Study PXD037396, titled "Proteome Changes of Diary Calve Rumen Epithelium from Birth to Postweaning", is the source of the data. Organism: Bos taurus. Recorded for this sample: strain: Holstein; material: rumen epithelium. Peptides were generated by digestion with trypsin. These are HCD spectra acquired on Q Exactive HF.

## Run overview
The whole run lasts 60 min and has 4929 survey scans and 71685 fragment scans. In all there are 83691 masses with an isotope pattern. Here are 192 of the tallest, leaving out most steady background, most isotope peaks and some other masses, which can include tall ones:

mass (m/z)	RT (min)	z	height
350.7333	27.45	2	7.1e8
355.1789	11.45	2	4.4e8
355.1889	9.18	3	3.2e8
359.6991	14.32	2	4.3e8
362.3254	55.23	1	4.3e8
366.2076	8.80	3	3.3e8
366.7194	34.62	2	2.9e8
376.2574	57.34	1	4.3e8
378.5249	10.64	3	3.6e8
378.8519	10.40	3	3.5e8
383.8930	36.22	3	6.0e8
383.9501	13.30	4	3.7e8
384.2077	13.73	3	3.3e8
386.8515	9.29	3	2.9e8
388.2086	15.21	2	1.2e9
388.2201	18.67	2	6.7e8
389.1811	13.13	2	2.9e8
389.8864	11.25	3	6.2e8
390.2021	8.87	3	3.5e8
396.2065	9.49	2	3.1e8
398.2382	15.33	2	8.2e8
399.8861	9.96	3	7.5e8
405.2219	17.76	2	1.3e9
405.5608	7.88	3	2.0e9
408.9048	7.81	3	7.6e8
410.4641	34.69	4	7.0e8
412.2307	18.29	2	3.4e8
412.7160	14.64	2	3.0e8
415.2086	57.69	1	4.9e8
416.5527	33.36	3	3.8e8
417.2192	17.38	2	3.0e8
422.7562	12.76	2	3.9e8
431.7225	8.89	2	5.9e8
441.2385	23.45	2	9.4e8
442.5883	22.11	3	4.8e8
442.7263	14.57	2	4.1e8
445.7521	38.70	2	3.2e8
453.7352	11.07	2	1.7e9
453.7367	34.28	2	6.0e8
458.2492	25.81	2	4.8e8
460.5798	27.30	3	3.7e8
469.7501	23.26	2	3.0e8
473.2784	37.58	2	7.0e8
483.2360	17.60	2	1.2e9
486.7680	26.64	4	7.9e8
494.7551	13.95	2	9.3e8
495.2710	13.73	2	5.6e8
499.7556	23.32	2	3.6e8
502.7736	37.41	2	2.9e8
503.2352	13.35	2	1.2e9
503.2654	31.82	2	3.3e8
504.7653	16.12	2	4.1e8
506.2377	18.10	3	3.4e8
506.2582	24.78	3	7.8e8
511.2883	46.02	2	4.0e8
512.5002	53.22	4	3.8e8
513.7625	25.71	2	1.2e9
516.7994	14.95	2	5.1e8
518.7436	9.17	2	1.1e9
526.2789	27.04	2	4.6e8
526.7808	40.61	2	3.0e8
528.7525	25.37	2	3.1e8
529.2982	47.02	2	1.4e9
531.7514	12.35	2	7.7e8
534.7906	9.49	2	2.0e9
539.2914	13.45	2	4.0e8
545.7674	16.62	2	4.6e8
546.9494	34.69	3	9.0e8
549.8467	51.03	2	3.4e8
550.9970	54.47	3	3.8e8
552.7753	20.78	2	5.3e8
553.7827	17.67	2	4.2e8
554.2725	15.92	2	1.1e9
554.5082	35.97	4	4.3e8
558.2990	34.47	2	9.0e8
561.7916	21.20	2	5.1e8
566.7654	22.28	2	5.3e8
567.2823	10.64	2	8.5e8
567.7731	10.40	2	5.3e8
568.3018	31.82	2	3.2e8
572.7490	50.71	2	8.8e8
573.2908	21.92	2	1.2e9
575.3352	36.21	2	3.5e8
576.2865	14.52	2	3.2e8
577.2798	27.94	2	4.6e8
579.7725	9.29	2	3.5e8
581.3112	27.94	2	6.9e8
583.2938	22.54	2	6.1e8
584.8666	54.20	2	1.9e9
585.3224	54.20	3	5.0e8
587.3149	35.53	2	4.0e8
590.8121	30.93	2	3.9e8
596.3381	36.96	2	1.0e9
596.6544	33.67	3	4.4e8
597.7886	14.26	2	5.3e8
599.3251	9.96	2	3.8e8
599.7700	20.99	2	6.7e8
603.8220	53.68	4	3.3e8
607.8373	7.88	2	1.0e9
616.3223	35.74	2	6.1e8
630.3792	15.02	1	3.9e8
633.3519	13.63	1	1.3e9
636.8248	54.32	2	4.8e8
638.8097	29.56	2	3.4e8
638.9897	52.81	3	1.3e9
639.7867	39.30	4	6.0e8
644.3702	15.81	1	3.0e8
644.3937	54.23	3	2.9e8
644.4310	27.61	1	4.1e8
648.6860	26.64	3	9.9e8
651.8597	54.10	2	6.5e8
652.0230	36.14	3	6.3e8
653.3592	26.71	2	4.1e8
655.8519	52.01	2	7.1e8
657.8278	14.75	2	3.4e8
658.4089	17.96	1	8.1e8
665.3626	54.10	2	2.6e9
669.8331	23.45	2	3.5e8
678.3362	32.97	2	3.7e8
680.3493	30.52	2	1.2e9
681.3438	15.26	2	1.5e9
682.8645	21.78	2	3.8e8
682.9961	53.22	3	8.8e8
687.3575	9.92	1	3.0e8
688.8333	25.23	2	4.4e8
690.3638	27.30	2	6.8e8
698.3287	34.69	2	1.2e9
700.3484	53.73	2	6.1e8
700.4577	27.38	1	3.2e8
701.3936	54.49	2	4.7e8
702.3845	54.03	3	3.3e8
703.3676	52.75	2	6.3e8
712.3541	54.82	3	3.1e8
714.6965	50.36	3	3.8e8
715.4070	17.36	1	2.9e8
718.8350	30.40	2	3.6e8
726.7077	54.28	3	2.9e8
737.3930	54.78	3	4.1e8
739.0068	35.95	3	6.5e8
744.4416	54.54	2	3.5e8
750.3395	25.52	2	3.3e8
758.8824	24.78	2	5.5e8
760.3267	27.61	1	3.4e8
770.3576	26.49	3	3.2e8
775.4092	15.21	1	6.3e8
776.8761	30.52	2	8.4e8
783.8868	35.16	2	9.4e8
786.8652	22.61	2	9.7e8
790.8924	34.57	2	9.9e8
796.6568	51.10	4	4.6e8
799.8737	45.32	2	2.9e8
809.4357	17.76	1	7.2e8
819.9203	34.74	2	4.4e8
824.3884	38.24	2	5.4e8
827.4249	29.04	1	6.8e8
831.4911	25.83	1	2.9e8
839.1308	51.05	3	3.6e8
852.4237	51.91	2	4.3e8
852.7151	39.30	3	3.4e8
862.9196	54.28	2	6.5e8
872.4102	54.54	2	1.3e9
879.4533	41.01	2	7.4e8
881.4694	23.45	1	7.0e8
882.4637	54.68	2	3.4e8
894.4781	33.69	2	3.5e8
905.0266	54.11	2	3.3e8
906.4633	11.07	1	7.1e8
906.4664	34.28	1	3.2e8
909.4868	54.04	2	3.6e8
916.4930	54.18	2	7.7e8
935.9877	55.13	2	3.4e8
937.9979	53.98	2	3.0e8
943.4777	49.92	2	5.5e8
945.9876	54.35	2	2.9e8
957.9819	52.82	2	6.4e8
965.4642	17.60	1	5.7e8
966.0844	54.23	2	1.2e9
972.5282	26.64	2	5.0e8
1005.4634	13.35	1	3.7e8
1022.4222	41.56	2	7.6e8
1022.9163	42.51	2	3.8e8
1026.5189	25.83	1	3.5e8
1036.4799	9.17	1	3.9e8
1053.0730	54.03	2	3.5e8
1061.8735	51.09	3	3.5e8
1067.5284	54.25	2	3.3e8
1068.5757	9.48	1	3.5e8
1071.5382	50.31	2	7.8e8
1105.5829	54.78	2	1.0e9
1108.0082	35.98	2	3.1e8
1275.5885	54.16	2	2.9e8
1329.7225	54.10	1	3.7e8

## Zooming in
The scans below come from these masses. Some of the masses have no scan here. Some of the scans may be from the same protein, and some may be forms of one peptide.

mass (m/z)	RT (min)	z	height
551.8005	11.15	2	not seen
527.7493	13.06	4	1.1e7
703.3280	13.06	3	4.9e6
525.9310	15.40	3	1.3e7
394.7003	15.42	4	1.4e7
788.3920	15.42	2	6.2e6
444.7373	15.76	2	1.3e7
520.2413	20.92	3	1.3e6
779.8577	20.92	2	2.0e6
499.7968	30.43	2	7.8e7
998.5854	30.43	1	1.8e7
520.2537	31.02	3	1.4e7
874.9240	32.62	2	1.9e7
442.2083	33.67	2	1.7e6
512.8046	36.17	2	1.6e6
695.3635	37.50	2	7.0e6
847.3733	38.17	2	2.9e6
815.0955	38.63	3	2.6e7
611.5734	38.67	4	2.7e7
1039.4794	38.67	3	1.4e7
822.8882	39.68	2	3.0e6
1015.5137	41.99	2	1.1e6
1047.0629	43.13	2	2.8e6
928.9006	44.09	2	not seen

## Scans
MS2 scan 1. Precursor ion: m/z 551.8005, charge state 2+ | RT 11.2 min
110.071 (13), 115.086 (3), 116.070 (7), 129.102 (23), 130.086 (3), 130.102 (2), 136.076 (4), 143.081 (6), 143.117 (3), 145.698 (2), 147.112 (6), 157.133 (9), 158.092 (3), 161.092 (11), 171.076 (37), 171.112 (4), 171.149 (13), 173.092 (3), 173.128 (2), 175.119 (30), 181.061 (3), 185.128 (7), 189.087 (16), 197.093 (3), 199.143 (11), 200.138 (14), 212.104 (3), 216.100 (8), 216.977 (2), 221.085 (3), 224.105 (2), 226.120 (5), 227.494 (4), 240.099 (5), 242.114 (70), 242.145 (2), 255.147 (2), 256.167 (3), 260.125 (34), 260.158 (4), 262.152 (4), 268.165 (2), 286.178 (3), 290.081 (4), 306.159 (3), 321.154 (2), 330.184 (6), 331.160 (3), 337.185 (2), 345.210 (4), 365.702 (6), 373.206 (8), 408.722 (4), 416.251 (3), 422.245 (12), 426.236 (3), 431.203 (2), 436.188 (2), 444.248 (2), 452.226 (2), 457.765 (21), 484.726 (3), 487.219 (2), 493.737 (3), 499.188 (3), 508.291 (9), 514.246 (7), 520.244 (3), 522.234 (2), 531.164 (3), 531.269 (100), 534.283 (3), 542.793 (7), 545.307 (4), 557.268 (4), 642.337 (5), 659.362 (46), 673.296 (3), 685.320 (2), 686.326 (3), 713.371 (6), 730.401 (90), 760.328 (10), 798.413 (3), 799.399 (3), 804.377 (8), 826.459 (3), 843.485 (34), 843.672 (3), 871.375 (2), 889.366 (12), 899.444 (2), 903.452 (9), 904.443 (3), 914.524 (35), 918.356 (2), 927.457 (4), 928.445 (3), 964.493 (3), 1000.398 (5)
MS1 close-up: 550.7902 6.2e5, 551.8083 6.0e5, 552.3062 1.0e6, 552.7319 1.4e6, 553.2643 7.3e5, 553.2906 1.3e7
Candidate peptides:
1. STALAKPQMR (confidence 90%)
Protein: Cytochrome c oxidase subunit 6C (COX6C, P04038)
Identified fragments:
mz,ion
157.133,int(AL-CO)
158.092,y1-NH3
161.092,a2
171.076,b2-H2O
173.092,int(TA)
175.119,y1
185.128,int(AL)
189.087,b2
200.138,int(AK)
226.120,int(PQ)
242.114,b3-H2O
256.167,int(ALA)
260.125,b3
268.165,int(TAL-H2O)
286.178,int(TAL)
306.159,y2
330.184,y5++
345.210,a4
365.702,y6++
373.206,b4
416.251,a5
422.245,y7++
426.236,b5-H2O
444.248,b5
457.765,y8++
508.291,y9++
514.246,y4-NH3
531.269,y4
542.793,parent-H2O++
642.337,y5-NH3
659.362,y5
713.371,y6-NH3
730.401,y6
826.459,y7-NH3
843.485,y7
914.524,y8

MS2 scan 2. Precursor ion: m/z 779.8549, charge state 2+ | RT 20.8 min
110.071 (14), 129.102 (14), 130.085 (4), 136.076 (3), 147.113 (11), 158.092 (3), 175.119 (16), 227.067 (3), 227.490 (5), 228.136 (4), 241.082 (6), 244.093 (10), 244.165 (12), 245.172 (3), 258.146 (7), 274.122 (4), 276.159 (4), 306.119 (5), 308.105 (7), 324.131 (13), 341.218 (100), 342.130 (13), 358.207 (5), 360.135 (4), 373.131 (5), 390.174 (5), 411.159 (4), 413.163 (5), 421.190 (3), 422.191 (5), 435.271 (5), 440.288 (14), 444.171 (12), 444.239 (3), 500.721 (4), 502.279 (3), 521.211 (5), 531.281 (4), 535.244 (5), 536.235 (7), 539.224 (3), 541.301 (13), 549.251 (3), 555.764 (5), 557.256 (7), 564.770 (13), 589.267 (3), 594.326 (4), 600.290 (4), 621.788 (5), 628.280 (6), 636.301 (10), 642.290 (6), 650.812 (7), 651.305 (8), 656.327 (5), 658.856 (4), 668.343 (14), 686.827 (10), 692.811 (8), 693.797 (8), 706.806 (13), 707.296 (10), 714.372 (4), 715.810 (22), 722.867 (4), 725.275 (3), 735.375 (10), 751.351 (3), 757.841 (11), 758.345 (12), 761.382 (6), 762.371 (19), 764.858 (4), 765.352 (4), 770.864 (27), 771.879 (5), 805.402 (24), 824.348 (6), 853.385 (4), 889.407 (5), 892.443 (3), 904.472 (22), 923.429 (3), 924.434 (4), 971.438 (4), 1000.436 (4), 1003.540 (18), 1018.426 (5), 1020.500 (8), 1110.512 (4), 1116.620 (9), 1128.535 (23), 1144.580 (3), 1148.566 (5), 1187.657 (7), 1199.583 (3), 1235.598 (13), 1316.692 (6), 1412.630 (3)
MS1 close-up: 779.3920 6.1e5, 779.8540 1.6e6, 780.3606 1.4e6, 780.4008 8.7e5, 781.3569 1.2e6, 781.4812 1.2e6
Candidate peptides:
1. DAHSQGEVVSC(+57.02)LEK (confidence 90%)
Protein: Golgi apparatus protein 1 (GLG1, A0AAA9SE43)
Identified fragments:
mz,ion
110.071,imm. H
129.102,y1-H2O
130.085,y1-NH3
147.113,y1
258.146,y2-H2O
276.159,y2
306.119,b3-H2O
324.131,b3
411.159,b4
521.211,b5-H2O
539.224,b5
636.301,y5
642.290,b12++
686.827,y12++
706.806,b13++
725.275,b7
735.375,y6
770.864,parent-H2O++
824.348,b8
923.429,b9
1020.500,y9
1148.566,y10
1235.598,y11
1412.630,b13

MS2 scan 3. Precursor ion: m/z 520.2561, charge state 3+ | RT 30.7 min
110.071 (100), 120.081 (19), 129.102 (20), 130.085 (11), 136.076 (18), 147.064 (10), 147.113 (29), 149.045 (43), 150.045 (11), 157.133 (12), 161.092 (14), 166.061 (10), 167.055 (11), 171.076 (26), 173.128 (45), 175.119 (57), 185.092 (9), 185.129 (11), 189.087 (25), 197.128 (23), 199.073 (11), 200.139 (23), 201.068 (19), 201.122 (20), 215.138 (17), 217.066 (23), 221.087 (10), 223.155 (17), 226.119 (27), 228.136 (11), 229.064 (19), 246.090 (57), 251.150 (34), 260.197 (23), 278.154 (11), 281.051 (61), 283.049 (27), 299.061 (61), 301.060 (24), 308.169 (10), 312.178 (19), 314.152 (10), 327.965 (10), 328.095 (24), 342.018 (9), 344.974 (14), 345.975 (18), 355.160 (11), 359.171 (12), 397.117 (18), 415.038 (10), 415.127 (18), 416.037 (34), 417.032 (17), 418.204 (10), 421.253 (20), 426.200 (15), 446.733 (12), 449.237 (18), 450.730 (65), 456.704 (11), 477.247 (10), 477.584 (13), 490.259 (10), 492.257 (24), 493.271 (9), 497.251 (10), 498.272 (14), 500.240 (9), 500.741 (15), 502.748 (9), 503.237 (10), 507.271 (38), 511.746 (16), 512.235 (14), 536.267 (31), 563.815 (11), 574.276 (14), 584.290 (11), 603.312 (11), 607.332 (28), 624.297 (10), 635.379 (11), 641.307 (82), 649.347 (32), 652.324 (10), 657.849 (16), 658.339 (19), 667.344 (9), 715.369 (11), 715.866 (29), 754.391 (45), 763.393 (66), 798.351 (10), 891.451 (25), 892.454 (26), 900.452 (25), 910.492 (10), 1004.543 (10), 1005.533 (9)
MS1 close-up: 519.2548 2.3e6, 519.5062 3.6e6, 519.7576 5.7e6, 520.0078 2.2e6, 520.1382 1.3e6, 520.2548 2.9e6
Candidate peptides: no confident match

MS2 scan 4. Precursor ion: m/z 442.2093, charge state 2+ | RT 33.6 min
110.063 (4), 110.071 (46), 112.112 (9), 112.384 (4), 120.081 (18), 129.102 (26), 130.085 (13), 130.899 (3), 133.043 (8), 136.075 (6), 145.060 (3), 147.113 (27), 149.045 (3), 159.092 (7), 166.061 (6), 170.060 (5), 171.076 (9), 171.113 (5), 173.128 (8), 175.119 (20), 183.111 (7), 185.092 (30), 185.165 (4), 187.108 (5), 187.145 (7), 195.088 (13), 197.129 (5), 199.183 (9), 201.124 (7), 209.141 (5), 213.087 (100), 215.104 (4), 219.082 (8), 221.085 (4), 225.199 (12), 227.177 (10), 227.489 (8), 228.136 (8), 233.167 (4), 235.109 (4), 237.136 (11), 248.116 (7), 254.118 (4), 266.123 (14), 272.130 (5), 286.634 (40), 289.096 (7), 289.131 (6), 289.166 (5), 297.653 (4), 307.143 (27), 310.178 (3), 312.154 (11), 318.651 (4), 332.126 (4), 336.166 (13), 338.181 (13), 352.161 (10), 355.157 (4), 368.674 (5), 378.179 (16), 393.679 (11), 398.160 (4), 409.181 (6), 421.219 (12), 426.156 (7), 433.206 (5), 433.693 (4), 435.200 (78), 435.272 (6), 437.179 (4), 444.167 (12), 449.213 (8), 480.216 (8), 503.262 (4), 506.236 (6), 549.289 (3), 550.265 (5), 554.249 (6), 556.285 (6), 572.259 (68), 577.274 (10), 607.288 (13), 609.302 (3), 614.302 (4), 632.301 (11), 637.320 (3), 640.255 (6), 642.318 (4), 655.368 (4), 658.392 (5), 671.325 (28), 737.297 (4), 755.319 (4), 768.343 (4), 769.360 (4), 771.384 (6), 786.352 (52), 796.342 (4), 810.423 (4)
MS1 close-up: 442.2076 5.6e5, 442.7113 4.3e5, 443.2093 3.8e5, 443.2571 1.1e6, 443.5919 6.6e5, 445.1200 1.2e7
Candidate peptides:
1. PDVHGAC(+57.02)K (confidence 99%)
Protein: Lactoylglutathione lyase (GLO1, A4FUZ1)
Identified fragments:
mz,ion
110.071,imm. H
129.102,y1-H2O
130.085,y1-NH3
133.043,imm. C(cam)
147.113,y1
185.092,a2
195.088,int(HG)
209.141,int(VH-CO)
213.087,b2
237.136,int(VH)
266.123,int(HGA)
286.634,y5++
289.096,int(GAC(+57.02))
289.131,y2-H2O
307.143,y2
312.154,b3
336.166,y6++
352.161,int(DVH)
378.179,y3
393.679,y7++
409.181,int(DVHG)
421.219,a4
426.156,int(HGAC(+57.02))
433.206,parent-H2O++
433.693,parent-NH3++
435.200,y4
449.213,b4
506.236,b5
572.259,y5
577.274,b6
671.325,y6
737.297,b7
768.343,y7-H2O
786.352,y7

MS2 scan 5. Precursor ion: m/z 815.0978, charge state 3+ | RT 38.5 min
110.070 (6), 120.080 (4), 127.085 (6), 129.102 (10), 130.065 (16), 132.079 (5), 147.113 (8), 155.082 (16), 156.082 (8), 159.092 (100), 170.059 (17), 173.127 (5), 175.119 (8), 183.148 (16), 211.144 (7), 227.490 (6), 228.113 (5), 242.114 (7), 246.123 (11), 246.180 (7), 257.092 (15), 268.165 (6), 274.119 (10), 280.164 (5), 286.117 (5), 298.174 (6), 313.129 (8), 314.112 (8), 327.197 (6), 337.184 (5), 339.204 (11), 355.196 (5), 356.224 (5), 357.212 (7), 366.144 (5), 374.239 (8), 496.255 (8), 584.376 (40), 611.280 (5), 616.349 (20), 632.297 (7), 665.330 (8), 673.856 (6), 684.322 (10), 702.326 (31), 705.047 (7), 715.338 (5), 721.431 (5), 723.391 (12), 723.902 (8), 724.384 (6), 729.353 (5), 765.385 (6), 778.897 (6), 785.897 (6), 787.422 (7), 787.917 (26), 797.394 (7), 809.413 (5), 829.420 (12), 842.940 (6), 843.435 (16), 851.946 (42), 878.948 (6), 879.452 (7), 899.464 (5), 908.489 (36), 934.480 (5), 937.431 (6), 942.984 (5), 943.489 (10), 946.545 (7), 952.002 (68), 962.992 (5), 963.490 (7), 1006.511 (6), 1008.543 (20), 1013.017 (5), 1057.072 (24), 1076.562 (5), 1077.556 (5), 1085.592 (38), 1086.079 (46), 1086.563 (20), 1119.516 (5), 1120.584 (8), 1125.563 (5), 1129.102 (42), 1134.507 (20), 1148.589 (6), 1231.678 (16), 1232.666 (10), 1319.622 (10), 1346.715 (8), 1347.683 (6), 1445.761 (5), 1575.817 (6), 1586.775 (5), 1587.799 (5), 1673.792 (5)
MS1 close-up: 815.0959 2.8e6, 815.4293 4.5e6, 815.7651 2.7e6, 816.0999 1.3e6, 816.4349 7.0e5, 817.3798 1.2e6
Candidate peptides:
1. WSGPLSLQEVDERPQHPLQVK (confidence 99%)
Protein: Phosphatidylethanolamine-binding protein 1 (PEBP1, P13696)
Identified fragments:
mz,ion
110.070,imm. H
127.085,int(GP-CO)
129.102,y1-H2O
147.113,y1
155.082,int(GP)
159.092,imm. W
183.148,int(PL-CO)
211.144,int(PL)
242.114,int(SGP)
246.123,a2
246.180,y2
268.165,int(GPL)
274.119,b2
280.164,int(PLS-H2O)
298.174,int(PLS)
313.129,b3-H2O
339.204,int(PLQ)
355.196,int(SGPL)
357.212,y3-NH3
374.239,y3
584.376,y5
616.349,y10++
673.856,y11++
705.047,y18+++
721.431,y6
723.391,y12++
787.917,y13++
809.413,parent-NH3+++
842.940,y14-H2O++
843.435,y14-NH3++
851.946,y14++
908.489,y15++
943.489,y16-NH3++
946.545,y8
952.002,y16++
1008.543,y17++
1057.072,y18++
1085.592,y19++
1120.584,y20-NH3++
1129.102,y20++
1231.678,y10
1346.715,y11

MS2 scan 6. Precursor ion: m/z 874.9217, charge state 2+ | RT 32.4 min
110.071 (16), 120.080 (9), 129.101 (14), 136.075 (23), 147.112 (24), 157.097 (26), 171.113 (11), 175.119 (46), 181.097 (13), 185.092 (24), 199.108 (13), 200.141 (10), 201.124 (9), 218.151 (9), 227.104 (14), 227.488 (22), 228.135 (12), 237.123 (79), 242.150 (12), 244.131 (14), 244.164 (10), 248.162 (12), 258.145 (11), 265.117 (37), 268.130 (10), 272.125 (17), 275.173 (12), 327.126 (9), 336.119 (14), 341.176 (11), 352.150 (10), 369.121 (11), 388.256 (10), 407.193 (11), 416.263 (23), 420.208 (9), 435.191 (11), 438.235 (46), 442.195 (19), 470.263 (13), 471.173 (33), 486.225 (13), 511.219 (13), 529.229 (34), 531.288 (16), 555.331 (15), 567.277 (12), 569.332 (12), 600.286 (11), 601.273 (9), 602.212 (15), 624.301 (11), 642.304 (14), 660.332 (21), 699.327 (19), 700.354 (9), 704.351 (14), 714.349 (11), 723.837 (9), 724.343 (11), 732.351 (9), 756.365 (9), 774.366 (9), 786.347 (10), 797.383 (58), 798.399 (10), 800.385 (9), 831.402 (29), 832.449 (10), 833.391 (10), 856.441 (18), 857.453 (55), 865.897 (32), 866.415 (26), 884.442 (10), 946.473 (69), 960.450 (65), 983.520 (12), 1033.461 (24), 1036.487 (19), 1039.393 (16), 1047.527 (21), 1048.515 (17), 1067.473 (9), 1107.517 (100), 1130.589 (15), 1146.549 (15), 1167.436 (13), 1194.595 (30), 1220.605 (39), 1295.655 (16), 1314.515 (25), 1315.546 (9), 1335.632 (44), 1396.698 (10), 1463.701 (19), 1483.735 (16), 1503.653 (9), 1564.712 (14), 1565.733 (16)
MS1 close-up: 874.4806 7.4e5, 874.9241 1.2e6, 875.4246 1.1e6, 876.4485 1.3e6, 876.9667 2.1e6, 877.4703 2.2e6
Candidate peptides:
1. SPTQDIFYHEDQIR (confidence 90%)
Protein: Small ribosomal subunit protein mS23 (MRPS23, A0AAA9SID7)
Identified fragments:
mz,ion
110.071,imm. H
120.080,imm. F
136.075,imm. Y
157.097,a2
175.119,y1
185.092,b2
258.145,a3
268.130,b3-H2O
416.263,y3
442.195,int(PTQD)
511.219,b5-H2O
529.229,b5
531.288,y4
601.273,b10-NH3++
624.301,b6-H2O
642.304,b6
660.332,y5
723.837,y11-NH3++
724.343,y11-NH3++ isotope
732.351,y11++
774.366,y12-NH3++
797.383,y6
831.402,y13++
865.897,parent-H2O++
866.415,parent-NH3++
960.450,y7
1107.517,y8
1220.605,y9
1315.546,b11-H2O
1335.632,y10
1463.701,y11
1564.712,y12
Further peaks fit a co-eluting peptide: TYSTTFTPMYHAVTK (2+), giving y1 147.112, y2 248.162, b2 265.117, b3 352.150, y9 1047.527, y10 1194.595, y12 1396.698, y13 1483.735

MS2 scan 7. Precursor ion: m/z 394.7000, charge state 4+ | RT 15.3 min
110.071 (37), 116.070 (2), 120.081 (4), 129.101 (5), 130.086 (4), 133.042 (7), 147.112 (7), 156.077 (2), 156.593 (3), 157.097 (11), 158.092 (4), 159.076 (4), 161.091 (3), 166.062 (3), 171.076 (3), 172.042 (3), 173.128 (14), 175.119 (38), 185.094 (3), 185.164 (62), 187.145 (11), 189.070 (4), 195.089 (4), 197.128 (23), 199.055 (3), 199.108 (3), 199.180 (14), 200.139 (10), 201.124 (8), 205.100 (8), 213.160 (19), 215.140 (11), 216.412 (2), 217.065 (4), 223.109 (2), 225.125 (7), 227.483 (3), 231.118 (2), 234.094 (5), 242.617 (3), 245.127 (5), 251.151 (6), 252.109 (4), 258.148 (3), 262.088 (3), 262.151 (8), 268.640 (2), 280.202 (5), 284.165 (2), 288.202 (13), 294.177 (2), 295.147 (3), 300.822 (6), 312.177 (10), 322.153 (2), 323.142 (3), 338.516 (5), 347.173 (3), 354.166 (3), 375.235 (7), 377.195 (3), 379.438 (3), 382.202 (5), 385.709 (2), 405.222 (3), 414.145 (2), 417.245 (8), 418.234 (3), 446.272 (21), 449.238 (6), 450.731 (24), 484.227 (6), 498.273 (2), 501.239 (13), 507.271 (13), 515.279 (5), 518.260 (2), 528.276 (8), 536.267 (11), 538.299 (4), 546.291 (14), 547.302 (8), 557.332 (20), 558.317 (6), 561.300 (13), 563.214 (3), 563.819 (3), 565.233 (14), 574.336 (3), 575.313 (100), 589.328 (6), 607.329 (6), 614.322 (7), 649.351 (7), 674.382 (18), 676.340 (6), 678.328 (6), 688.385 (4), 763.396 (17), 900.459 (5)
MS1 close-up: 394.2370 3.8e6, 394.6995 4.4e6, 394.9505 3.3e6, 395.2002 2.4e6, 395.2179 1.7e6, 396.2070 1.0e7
Candidate peptides:
1. C(+57.02)TTSILHNLSHHR (confidence 99%)
Protein: Junction plakoglobin (JUP, Q8SPJ1)
Identified fragments:
mz,ion
110.071,imm. H
133.042,a1
156.593,y2++
158.092,y1-NH3
175.119,y1
225.125,y3++
234.094,a2
262.088,b2
268.640,y4++
295.147,y2-NH3
300.822,y7+++
312.177,y2
338.516,y8+++
382.202,y6++
405.222,y10+++
449.238,y3
450.731,y7++
498.273,y8-H2O++
507.271,y8++
518.260,y4-H2O
536.267,y4
563.819,y9++
607.329,y10++
649.351,y5
676.340,b6
763.396,y6
900.459,y7

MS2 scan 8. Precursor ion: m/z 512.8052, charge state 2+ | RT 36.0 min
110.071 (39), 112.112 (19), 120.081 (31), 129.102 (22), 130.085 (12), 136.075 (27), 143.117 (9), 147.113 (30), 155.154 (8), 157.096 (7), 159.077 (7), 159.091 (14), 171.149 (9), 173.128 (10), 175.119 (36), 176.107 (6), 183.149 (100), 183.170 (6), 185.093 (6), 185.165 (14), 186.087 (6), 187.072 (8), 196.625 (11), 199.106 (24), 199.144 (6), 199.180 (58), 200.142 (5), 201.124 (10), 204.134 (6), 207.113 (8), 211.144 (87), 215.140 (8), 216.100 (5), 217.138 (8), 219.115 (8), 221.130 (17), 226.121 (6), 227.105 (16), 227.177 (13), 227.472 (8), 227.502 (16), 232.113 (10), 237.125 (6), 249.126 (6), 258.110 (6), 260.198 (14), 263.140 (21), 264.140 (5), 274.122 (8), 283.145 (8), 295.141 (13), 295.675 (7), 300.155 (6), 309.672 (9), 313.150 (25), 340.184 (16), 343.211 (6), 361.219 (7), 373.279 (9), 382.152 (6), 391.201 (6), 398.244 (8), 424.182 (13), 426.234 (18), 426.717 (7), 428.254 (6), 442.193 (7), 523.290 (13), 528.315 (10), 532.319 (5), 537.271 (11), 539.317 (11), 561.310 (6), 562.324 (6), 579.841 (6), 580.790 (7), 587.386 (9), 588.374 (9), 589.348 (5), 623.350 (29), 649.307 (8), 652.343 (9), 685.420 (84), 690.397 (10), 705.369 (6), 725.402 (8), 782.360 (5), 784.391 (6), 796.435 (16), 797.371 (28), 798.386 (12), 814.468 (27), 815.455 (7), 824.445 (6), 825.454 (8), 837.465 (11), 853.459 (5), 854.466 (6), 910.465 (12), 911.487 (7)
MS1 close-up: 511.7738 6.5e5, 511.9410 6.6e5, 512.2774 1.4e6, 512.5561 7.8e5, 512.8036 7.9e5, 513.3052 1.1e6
Candidate peptides:
1. (+26.02)-LAEPSQLLK (confidence 85%)
2. other (confidence 15%)
Protein: Junction plakoglobin (JUP, Q8SPJ1)
Identified fragments:
mz,ion
112.112,a1
129.102,y1-H2O
130.085,y1-NH3
147.113,y1
183.149,a2
211.144,b2
260.198,y2
295.141,int(PSQ-H2O)
313.150,int(PSQ)
340.184,b3
343.211,y6++
373.279,y3
426.234,int(PSQL)
442.193,int(EPSQ)
539.317,int(PSQLL)
588.374,y5
652.343,b6
685.420,y6
814.468,y7

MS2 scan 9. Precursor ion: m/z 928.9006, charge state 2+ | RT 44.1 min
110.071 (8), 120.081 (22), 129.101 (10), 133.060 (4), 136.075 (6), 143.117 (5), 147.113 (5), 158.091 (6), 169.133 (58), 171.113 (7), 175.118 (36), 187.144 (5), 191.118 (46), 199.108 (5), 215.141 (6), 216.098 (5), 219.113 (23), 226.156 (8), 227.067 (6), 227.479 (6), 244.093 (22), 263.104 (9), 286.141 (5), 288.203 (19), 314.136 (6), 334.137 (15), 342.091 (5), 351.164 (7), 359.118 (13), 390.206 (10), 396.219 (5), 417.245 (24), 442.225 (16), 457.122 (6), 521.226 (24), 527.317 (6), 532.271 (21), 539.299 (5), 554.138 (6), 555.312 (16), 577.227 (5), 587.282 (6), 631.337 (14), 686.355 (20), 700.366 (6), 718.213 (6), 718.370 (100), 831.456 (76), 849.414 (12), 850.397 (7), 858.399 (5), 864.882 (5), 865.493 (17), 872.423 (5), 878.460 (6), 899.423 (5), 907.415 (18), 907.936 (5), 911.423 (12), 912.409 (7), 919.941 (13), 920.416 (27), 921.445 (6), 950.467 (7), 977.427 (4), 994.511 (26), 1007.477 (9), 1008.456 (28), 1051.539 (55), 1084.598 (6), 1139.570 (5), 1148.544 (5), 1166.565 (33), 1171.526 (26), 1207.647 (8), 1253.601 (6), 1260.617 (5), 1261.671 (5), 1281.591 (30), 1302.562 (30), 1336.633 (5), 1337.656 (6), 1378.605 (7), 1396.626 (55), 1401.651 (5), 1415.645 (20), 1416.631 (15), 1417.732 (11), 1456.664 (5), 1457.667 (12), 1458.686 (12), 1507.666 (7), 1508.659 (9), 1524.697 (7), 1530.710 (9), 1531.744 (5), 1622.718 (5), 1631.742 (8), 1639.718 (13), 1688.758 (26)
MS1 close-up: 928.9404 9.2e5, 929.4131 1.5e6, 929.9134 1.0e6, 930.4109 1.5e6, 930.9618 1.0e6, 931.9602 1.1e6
Candidate peptides:
1. YADQRLSSDC(+57.02)EDQ(+0.98)IR (confidence 60%)
2. other (confidence 40%)
Protein: Golgi apparatus protein 1 (GLG1, A0AAA9SE43), if the peptide is right
Identified fragments:
mz,ion
136.075,imm. Y
158.091,y1-NH3
175.118,y1
288.203,y2
417.245,y3
532.271,y4
921.445,b8
1507.666,y12
1508.659,y12 isotope
1622.718,y13

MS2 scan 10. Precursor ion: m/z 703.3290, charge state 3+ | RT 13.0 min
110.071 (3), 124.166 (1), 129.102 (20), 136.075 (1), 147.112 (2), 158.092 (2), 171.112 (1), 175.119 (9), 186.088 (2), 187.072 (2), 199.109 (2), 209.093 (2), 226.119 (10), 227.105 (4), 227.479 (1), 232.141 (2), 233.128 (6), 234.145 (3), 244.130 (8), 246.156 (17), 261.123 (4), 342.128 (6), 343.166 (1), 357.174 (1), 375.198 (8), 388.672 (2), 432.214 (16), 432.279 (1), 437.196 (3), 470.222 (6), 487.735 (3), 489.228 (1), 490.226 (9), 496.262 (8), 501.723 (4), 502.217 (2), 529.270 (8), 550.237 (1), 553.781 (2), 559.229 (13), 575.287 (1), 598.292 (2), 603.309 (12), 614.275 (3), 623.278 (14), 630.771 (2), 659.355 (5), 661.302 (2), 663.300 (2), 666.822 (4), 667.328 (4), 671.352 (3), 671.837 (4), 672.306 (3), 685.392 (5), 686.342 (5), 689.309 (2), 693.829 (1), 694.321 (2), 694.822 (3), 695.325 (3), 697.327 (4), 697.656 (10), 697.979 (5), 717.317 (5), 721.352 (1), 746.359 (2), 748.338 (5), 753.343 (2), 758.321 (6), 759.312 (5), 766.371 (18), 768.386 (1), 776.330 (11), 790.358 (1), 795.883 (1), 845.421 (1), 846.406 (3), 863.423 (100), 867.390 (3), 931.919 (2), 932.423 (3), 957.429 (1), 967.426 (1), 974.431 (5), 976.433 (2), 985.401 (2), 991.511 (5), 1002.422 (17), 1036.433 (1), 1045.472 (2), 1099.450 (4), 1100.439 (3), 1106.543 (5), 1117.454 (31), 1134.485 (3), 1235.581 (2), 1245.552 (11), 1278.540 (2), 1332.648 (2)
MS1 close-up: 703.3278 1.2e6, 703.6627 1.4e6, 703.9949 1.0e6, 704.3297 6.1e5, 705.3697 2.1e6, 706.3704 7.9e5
Candidate peptides:
1. KREDC(+57.02)SPEDKPYIDEAR (confidence 99%)
Protein: Carboxymethylenebutenolidase homolog (CMBL, F1N2I5)
Identified fragments:
mz,ion
136.075,imm. Y
158.092,y1-NH3
175.119,y1
233.128,int(PY-CO)
244.130,int(DK)
246.156,y2
261.123,int(PY)
342.128,int(PED)
375.198,y3
388.672,b6++
432.214,y7++
437.196,b7++
470.222,int(PEDK)
490.226,y4
496.262,y8++
501.723,b8++
529.270,b4
553.781,y9++
559.229,b9++
603.309,y5
614.275,b10-H2O++
623.278,b10++
661.302,a5
663.300,b11-NH3++
666.822,y11++
667.328,y11++ isotope
689.309,b5
697.327,parent-H2O+++
697.656,parent-NH3+++
748.338,a6
753.343,b12++
758.321,b6-H2O
759.312,b6-NH3
766.371,y6
776.330,b6
790.358,y13++
845.421,y7-H2O
846.406,y7-NH3
863.423,y7
867.390,b14++
931.919,b15++
932.423,b15++ isotope
967.426,b16++
974.431,a8
985.401,b8-NH3
991.511,y8
1002.422,b8
1099.450,b9-H2O
1100.439,b9-NH3
1106.543,y9
1117.454,b9
1235.581,y10
1245.552,b10
1332.648,y11

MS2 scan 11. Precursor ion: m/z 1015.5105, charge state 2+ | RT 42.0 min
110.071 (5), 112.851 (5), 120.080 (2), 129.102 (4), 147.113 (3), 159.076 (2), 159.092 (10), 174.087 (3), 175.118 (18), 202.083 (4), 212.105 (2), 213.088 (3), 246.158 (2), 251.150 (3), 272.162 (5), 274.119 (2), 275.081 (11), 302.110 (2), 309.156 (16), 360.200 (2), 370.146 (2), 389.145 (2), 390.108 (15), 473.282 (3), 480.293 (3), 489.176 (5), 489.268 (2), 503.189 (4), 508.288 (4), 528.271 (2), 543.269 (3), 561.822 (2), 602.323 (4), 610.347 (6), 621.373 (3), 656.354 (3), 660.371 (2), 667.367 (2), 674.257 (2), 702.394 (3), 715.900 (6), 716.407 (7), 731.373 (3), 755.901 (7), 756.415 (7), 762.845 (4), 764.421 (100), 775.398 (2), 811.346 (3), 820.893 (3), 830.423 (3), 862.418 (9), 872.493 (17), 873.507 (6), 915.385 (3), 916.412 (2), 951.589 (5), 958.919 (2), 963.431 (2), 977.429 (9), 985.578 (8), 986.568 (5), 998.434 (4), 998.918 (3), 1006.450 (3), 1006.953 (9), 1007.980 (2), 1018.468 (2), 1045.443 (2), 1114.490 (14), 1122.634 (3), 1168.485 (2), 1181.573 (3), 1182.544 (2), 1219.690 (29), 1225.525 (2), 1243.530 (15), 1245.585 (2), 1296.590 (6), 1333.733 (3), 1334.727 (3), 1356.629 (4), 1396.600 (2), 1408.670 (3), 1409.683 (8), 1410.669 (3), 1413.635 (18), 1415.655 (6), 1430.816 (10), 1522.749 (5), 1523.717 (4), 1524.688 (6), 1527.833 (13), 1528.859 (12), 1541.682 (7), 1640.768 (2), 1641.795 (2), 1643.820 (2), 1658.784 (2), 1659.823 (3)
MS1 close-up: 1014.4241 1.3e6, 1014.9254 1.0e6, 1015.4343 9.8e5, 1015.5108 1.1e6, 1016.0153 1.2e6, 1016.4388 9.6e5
Candidate peptides:
1. SAIVHLINYQ(+0.98)DDAELATR (confidence 75%)
2. SAIVHLIN(+0.98)YQDDAELATR (confidence 10%)
3. other (confidence 15%)
Positional isomers that this scan does not fully resolve.
Protein: Junction plakoglobin (JUP, Q8SPJ1)
Identified fragments for the first candidate:
mz,ion
110.071,imm. H
159.076,b2
175.118,y1
272.162,b3
480.293,a5
508.288,b5
621.373,b6
660.371,y6
775.398,y7
830.423,y14++
1182.544,y10
1296.590,y11
1409.683,y12
1522.749,y13
1641.795,y14-H2O
1659.823,y14

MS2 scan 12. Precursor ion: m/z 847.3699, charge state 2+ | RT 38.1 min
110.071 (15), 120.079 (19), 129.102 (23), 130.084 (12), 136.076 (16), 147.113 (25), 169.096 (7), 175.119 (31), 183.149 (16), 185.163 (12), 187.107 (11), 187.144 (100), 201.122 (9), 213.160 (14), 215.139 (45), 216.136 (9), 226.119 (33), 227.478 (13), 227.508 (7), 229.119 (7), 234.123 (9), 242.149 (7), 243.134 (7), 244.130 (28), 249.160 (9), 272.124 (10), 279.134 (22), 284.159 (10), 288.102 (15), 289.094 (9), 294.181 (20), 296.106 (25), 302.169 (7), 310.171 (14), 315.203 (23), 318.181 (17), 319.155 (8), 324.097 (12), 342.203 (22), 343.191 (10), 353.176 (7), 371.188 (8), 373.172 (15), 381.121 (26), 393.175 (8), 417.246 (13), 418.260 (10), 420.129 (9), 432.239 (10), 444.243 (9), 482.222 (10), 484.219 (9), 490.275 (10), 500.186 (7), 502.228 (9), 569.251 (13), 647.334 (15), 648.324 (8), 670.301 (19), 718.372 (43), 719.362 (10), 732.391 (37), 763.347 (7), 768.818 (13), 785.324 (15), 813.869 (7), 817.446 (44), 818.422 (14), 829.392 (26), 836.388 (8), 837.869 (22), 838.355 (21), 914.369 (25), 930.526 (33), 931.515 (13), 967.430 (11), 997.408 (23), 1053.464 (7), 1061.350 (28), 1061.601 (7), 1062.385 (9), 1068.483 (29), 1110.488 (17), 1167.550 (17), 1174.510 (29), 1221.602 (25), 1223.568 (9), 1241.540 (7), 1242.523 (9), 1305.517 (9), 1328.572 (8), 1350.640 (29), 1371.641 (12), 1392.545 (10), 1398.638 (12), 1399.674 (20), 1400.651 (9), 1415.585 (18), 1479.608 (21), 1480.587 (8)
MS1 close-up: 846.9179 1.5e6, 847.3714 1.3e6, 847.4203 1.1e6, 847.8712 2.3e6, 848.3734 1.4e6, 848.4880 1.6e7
Candidate peptides:
1. TLSSMIM(+15.99)EDTSGDYK (confidence 98%)
Protein: Annexin A8 (ANXA8, Q95L54)
Identified fragments:
mz,ion
129.102,y1-H2O
130.084,y1-NH3
136.076,imm. Y
147.113,y1
187.144,a2
215.139,b2
284.159,b3-H2O
302.169,b3
310.171,y2
371.188,b4-H2O
393.175,y7++
482.222,y4
502.228,b5-H2O
569.251,y5
670.301,y6
785.324,y7
838.355,parent-H2O++
914.369,y8
997.408,y9-CH4SO
1110.488,y10-CH4SO
1174.510,y10
1305.517,y11
1392.545,y12
1415.585,y13-CH4SO
1479.608,y13
Further peaks fit a co-eluting peptide: C(+57.02)YGFVTMSTAEEATK (2+), giving b2 324.097, b3 381.121, y9 967.430, y10 1068.483, y11 1167.550, y13 1371.641

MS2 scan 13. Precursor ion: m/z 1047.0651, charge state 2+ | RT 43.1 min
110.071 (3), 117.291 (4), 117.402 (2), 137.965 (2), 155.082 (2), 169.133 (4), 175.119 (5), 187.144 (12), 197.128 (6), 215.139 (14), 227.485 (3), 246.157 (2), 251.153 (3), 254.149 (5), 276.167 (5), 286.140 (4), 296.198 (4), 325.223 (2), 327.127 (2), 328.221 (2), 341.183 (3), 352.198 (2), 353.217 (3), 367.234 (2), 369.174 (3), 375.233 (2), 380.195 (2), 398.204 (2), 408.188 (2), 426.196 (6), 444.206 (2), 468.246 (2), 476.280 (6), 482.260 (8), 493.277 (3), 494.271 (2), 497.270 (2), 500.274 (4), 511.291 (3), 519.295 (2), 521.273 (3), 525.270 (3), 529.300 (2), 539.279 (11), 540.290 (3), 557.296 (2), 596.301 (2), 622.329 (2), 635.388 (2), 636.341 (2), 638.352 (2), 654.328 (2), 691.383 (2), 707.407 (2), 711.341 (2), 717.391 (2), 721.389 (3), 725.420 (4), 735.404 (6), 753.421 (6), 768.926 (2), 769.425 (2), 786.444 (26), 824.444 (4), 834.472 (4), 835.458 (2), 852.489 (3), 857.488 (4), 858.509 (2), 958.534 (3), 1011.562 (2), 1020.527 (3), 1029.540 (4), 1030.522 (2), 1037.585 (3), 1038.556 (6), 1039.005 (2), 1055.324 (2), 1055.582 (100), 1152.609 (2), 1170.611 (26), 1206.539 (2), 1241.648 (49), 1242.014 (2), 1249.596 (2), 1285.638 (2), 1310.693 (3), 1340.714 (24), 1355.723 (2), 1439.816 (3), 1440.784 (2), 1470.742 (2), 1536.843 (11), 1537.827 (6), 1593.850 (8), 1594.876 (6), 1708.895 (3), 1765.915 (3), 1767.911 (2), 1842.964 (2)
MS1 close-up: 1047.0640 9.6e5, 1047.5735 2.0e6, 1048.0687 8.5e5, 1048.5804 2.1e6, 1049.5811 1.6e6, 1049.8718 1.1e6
Candidate peptides:
1. TLLGDGPVVADPTAPNVTVTR (confidence 99%)
Protein: Rho GDP-dissociation inhibitor 2 (ARHGDIB, Q9TU03)
Identified fragments:
mz,ion
155.082,int(GP)
175.119,y1
187.144,a2
197.128,b2-H2O
215.139,b2
254.149,int(GPV)
276.167,y2
286.140,int(LGD)
296.198,int(PVV)
328.221,b3
353.217,int(GPVV)
367.234,b4-H2O
375.233,y3
476.280,y4
482.260,b5-H2O
500.274,b5
511.291,int(PNVTV)
519.295,y10-H2O++
529.300,a6
539.279,b6-H2O
557.296,b6
636.341,b7-H2O
725.420,a8
735.404,b8-H2O
753.421,b8
768.926,y15++
769.425,y7-NH3
786.444,y7
834.472,b9-H2O
852.489,b9
857.488,y8
958.534,y9
1020.527,b11-H2O
1037.585,y10-H2O
1038.556,b11
1055.582,y10
1152.609,y11-H2O
1170.611,y11
1241.648,y12
1340.714,y13
1536.843,y15
1593.850,y16
1708.895,y17
1765.915,y18

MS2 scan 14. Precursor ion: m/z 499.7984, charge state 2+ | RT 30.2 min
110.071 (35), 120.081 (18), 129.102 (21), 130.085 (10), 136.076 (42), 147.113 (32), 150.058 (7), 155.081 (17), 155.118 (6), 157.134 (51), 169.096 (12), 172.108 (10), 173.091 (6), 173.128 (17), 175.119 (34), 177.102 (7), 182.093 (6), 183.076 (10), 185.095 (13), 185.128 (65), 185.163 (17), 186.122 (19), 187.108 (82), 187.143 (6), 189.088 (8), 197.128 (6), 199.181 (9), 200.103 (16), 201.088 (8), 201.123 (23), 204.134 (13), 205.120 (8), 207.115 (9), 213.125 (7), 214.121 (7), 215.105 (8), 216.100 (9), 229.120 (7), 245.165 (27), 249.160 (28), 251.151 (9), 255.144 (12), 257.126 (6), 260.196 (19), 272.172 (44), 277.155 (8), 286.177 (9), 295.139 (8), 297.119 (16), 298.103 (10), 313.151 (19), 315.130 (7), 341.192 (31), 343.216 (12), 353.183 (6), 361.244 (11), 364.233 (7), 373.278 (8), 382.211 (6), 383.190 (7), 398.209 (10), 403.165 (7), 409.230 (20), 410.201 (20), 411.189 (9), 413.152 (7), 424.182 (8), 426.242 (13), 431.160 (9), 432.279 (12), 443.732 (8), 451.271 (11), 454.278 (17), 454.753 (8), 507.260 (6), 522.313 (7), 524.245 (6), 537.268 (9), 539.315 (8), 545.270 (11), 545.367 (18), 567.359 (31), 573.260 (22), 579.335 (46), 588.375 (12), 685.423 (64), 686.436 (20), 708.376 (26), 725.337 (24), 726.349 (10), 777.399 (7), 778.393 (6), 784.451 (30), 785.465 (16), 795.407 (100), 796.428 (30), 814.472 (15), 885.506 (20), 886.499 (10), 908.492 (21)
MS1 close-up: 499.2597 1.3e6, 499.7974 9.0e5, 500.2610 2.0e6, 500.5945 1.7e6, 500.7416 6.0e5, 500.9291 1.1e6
Against scan 8, this peptide measures about 26.01 Da lighter. The peaks in common include scan 8's y1, y2, y3, y5, y6, y6++ and y7. Moved by the same mass: scan 8's b2 to 185.128.
Candidate peptides:
1. LAEPSQLLK (confidence 99%)
Protein: Junction plakoglobin (JUP, Q8SPJ1)
Identified fragments:
mz,ion
129.102,y1-H2O
130.085,y1-NH3
147.113,y1
157.134,a2
185.128,b2
260.196,y2
286.177,a3
343.216,y6++
373.278,y3
588.375,y5
685.423,y6
814.472,y7
885.506,y8
Further peaks fit a co-eluting peptide: QADLYISEGLHPR (3+), giving y1 175.119, b2 200.103, y2 272.172, b3 315.130, y3 409.230, y4 522.313, y5 579.335, y6 708.376, y7 795.407, y8 908.492

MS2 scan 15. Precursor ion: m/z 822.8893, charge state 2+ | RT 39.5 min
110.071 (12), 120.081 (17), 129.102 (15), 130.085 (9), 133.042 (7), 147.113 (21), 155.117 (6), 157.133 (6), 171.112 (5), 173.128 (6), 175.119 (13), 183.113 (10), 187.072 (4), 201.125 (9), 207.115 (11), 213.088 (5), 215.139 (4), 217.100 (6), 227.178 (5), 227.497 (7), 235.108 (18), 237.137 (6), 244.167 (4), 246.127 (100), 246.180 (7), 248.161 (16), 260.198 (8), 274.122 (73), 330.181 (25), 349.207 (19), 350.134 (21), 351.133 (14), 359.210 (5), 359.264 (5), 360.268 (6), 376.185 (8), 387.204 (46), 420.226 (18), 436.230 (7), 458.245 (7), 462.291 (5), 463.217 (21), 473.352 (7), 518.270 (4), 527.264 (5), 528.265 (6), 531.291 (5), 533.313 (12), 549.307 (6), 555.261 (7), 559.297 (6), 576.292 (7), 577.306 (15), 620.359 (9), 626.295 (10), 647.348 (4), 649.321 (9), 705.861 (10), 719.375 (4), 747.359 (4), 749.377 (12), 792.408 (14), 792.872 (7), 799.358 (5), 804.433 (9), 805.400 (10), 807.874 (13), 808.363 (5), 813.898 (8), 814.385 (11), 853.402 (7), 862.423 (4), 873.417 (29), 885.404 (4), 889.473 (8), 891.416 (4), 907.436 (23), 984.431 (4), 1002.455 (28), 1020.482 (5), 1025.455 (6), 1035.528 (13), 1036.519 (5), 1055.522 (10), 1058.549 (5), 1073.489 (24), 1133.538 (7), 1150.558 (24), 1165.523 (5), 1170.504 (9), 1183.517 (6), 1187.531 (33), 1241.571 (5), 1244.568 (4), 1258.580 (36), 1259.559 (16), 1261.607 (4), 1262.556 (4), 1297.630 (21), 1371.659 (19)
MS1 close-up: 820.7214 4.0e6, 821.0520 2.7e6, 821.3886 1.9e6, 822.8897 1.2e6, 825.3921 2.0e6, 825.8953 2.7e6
Candidate peptides:
1. C(+57.02)LLANAEGD(-18.01)GELC(+57.02)IK (confidence 70%)
2. C(+57.02)LLANAE(-18.01)GDGELC(+57.02)IK (confidence 15%)
3. other (confidence 15%)
Positional isomers that this scan does not fully resolve.
Protein: a variant or close relative of Carbonic anhydrase 1 (CA1, Q1LZA1)
Identified fragments for the first candidate:
mz,ion
129.102,y1-H2O
130.085,y1-NH3
133.042,a1
147.113,y1
187.072,int(EG)
227.178,int(LL)
246.127,a2
260.198,y2
274.122,b2
359.210,a3
387.204,b3
420.226,y3
458.245,b4
533.313,y4
555.261,b5-NH3
626.295,b6-NH3
719.375,y6
799.358,y7-NH3
813.898,parent-H2O++
814.385,parent-NH3++
873.417,y8
984.431,y9-H2O
1002.455,y9
1073.489,y10
1170.504,y11-NH3
1187.531,y11
1241.571,y12-NH3
1258.580,y12
1371.659,y13

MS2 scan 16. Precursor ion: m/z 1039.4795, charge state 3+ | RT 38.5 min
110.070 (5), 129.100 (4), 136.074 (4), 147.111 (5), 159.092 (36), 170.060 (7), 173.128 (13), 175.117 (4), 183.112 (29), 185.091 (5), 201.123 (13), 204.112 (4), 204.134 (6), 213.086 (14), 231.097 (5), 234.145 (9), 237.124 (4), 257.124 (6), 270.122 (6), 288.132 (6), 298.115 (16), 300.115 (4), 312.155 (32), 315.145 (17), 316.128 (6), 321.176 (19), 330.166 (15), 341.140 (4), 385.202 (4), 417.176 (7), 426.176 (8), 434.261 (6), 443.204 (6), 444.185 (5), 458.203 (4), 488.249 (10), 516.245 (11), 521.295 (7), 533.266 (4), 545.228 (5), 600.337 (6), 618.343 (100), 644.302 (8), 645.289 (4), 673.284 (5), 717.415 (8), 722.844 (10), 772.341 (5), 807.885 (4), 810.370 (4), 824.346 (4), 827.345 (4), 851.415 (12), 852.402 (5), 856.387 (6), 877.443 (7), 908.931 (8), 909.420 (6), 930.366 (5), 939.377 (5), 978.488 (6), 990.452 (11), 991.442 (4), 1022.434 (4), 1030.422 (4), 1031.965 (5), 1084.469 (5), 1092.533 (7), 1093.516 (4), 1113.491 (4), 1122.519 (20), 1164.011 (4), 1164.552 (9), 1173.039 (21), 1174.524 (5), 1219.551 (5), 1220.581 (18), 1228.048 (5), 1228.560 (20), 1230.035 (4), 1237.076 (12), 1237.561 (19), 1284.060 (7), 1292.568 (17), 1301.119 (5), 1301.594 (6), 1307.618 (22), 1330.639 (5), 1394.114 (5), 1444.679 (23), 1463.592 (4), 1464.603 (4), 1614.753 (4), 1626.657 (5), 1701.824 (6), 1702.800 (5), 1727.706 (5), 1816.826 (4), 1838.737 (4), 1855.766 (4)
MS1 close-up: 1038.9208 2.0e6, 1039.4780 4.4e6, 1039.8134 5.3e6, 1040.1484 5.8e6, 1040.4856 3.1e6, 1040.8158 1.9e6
Candidate peptides:
1. VTEWQQTYTYDSGIHSGANTC(+57.02)VPSLSSK (confidence 99%)
Protein: Junction plakoglobin (JUP, Q8SPJ1)
Identified fragments:
mz,ion
110.070,imm. H
129.100,y1-H2O
136.074,imm. Y
147.111,y1
159.092,imm. W
173.128,a2
183.112,b2-H2O
185.091,int(PS)
201.123,b2
213.086,int(TE-H2O)
231.097,int(TE)
234.145,y2
257.124,int(QQ)
288.132,int(EW-CO)
312.155,b3-H2O
315.145,int(WQ)
316.128,int(EW)
321.176,y3
330.166,b3
417.176,int(TEW)
426.176,int(EWQ-H2O)
434.261,y4
443.204,int(WQQ)
444.185,int(EWQ)
458.203,int(TC(+57.02)VP)
488.249,a4
516.245,b4
521.295,y5
600.337,y6-H2O
618.343,y6
644.302,b5
717.415,y7
722.844,y14++
807.885,y16++
851.415,y17++
856.387,b7-NH3
877.443,y8
908.931,y18++
978.488,y9
990.452,y19++
1031.965,y20-H2O++
1092.533,y10
1113.491,y21-H2O++
1122.519,y21++
1173.039,y22++
1220.581,y12
1228.048,y23-H2O++
1228.560,y23-NH3++
1237.076,y23++
1292.568,y24-NH3++
1307.618,y13
1444.679,y14
1701.824,y17
1816.826,y18

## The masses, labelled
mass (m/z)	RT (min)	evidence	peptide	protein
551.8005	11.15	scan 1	STALAKPQMR	COX6C
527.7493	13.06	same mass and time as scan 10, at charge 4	KREDC(+57.02)SPEDKPYIDEAR	CMBL
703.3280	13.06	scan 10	KREDC(+57.02)SPEDKPYIDEAR	CMBL
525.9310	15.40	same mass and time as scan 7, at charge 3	C(+57.02)TTSILHNLSHHR	JUP
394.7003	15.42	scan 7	C(+57.02)TTSILHNLSHHR	JUP
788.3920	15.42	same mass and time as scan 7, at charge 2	C(+57.02)TTSILHNLSHHR	JUP
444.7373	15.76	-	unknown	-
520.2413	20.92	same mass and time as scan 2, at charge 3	DAHSQGEVVSC(+57.02)LEK	GLG1
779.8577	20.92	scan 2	DAHSQGEVVSC(+57.02)LEK	GLG1
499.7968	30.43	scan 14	LAEPSQLLK	JUP
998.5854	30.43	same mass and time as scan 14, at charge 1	LAEPSQLLK	JUP
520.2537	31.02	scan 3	unknown	-
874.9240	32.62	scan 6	SPTQDIFYHEDQIR	MRPS23
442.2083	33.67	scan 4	PDVHGAC(+57.02)K	GLO1
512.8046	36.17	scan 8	(+26.02)-LAEPSQLLK	JUP
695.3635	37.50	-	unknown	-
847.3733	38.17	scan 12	TLSSMIM(+15.99)EDTSGDYK	ANXA8
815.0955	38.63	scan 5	WSGPLSLQEVDERPQHPLQVK	PEBP1
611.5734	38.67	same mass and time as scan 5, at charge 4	WSGPLSLQEVDERPQHPLQVK	PEBP1
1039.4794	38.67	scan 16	VTEWQQTYTYDSGIHSGANTC(+57.02)VPSLSSK	JUP
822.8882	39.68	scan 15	C(+57.02)LLANAEGD(-18.01)GELC(+57.02)IK (site uncertain)	a variant or close relative of CA1
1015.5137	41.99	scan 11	SAIVHLINYQ(+0.98)DDAELATR (site uncertain)	JUP
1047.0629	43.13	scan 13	TLLGDGPVVADPTAPNVTVTR	ARHGDIB
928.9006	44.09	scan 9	YADQRLSSDC(+57.02)EDQ(+0.98)IR (uncertain)	GLG1, if the peptide is right

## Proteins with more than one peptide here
- Scans 7, 8, 11, 14 and 16: 4 peptides of Junction plakoglobin (JUP, Q8SPJ1). These scans cover residues 13-40, 116-142 and 204-216 of its 745 residues.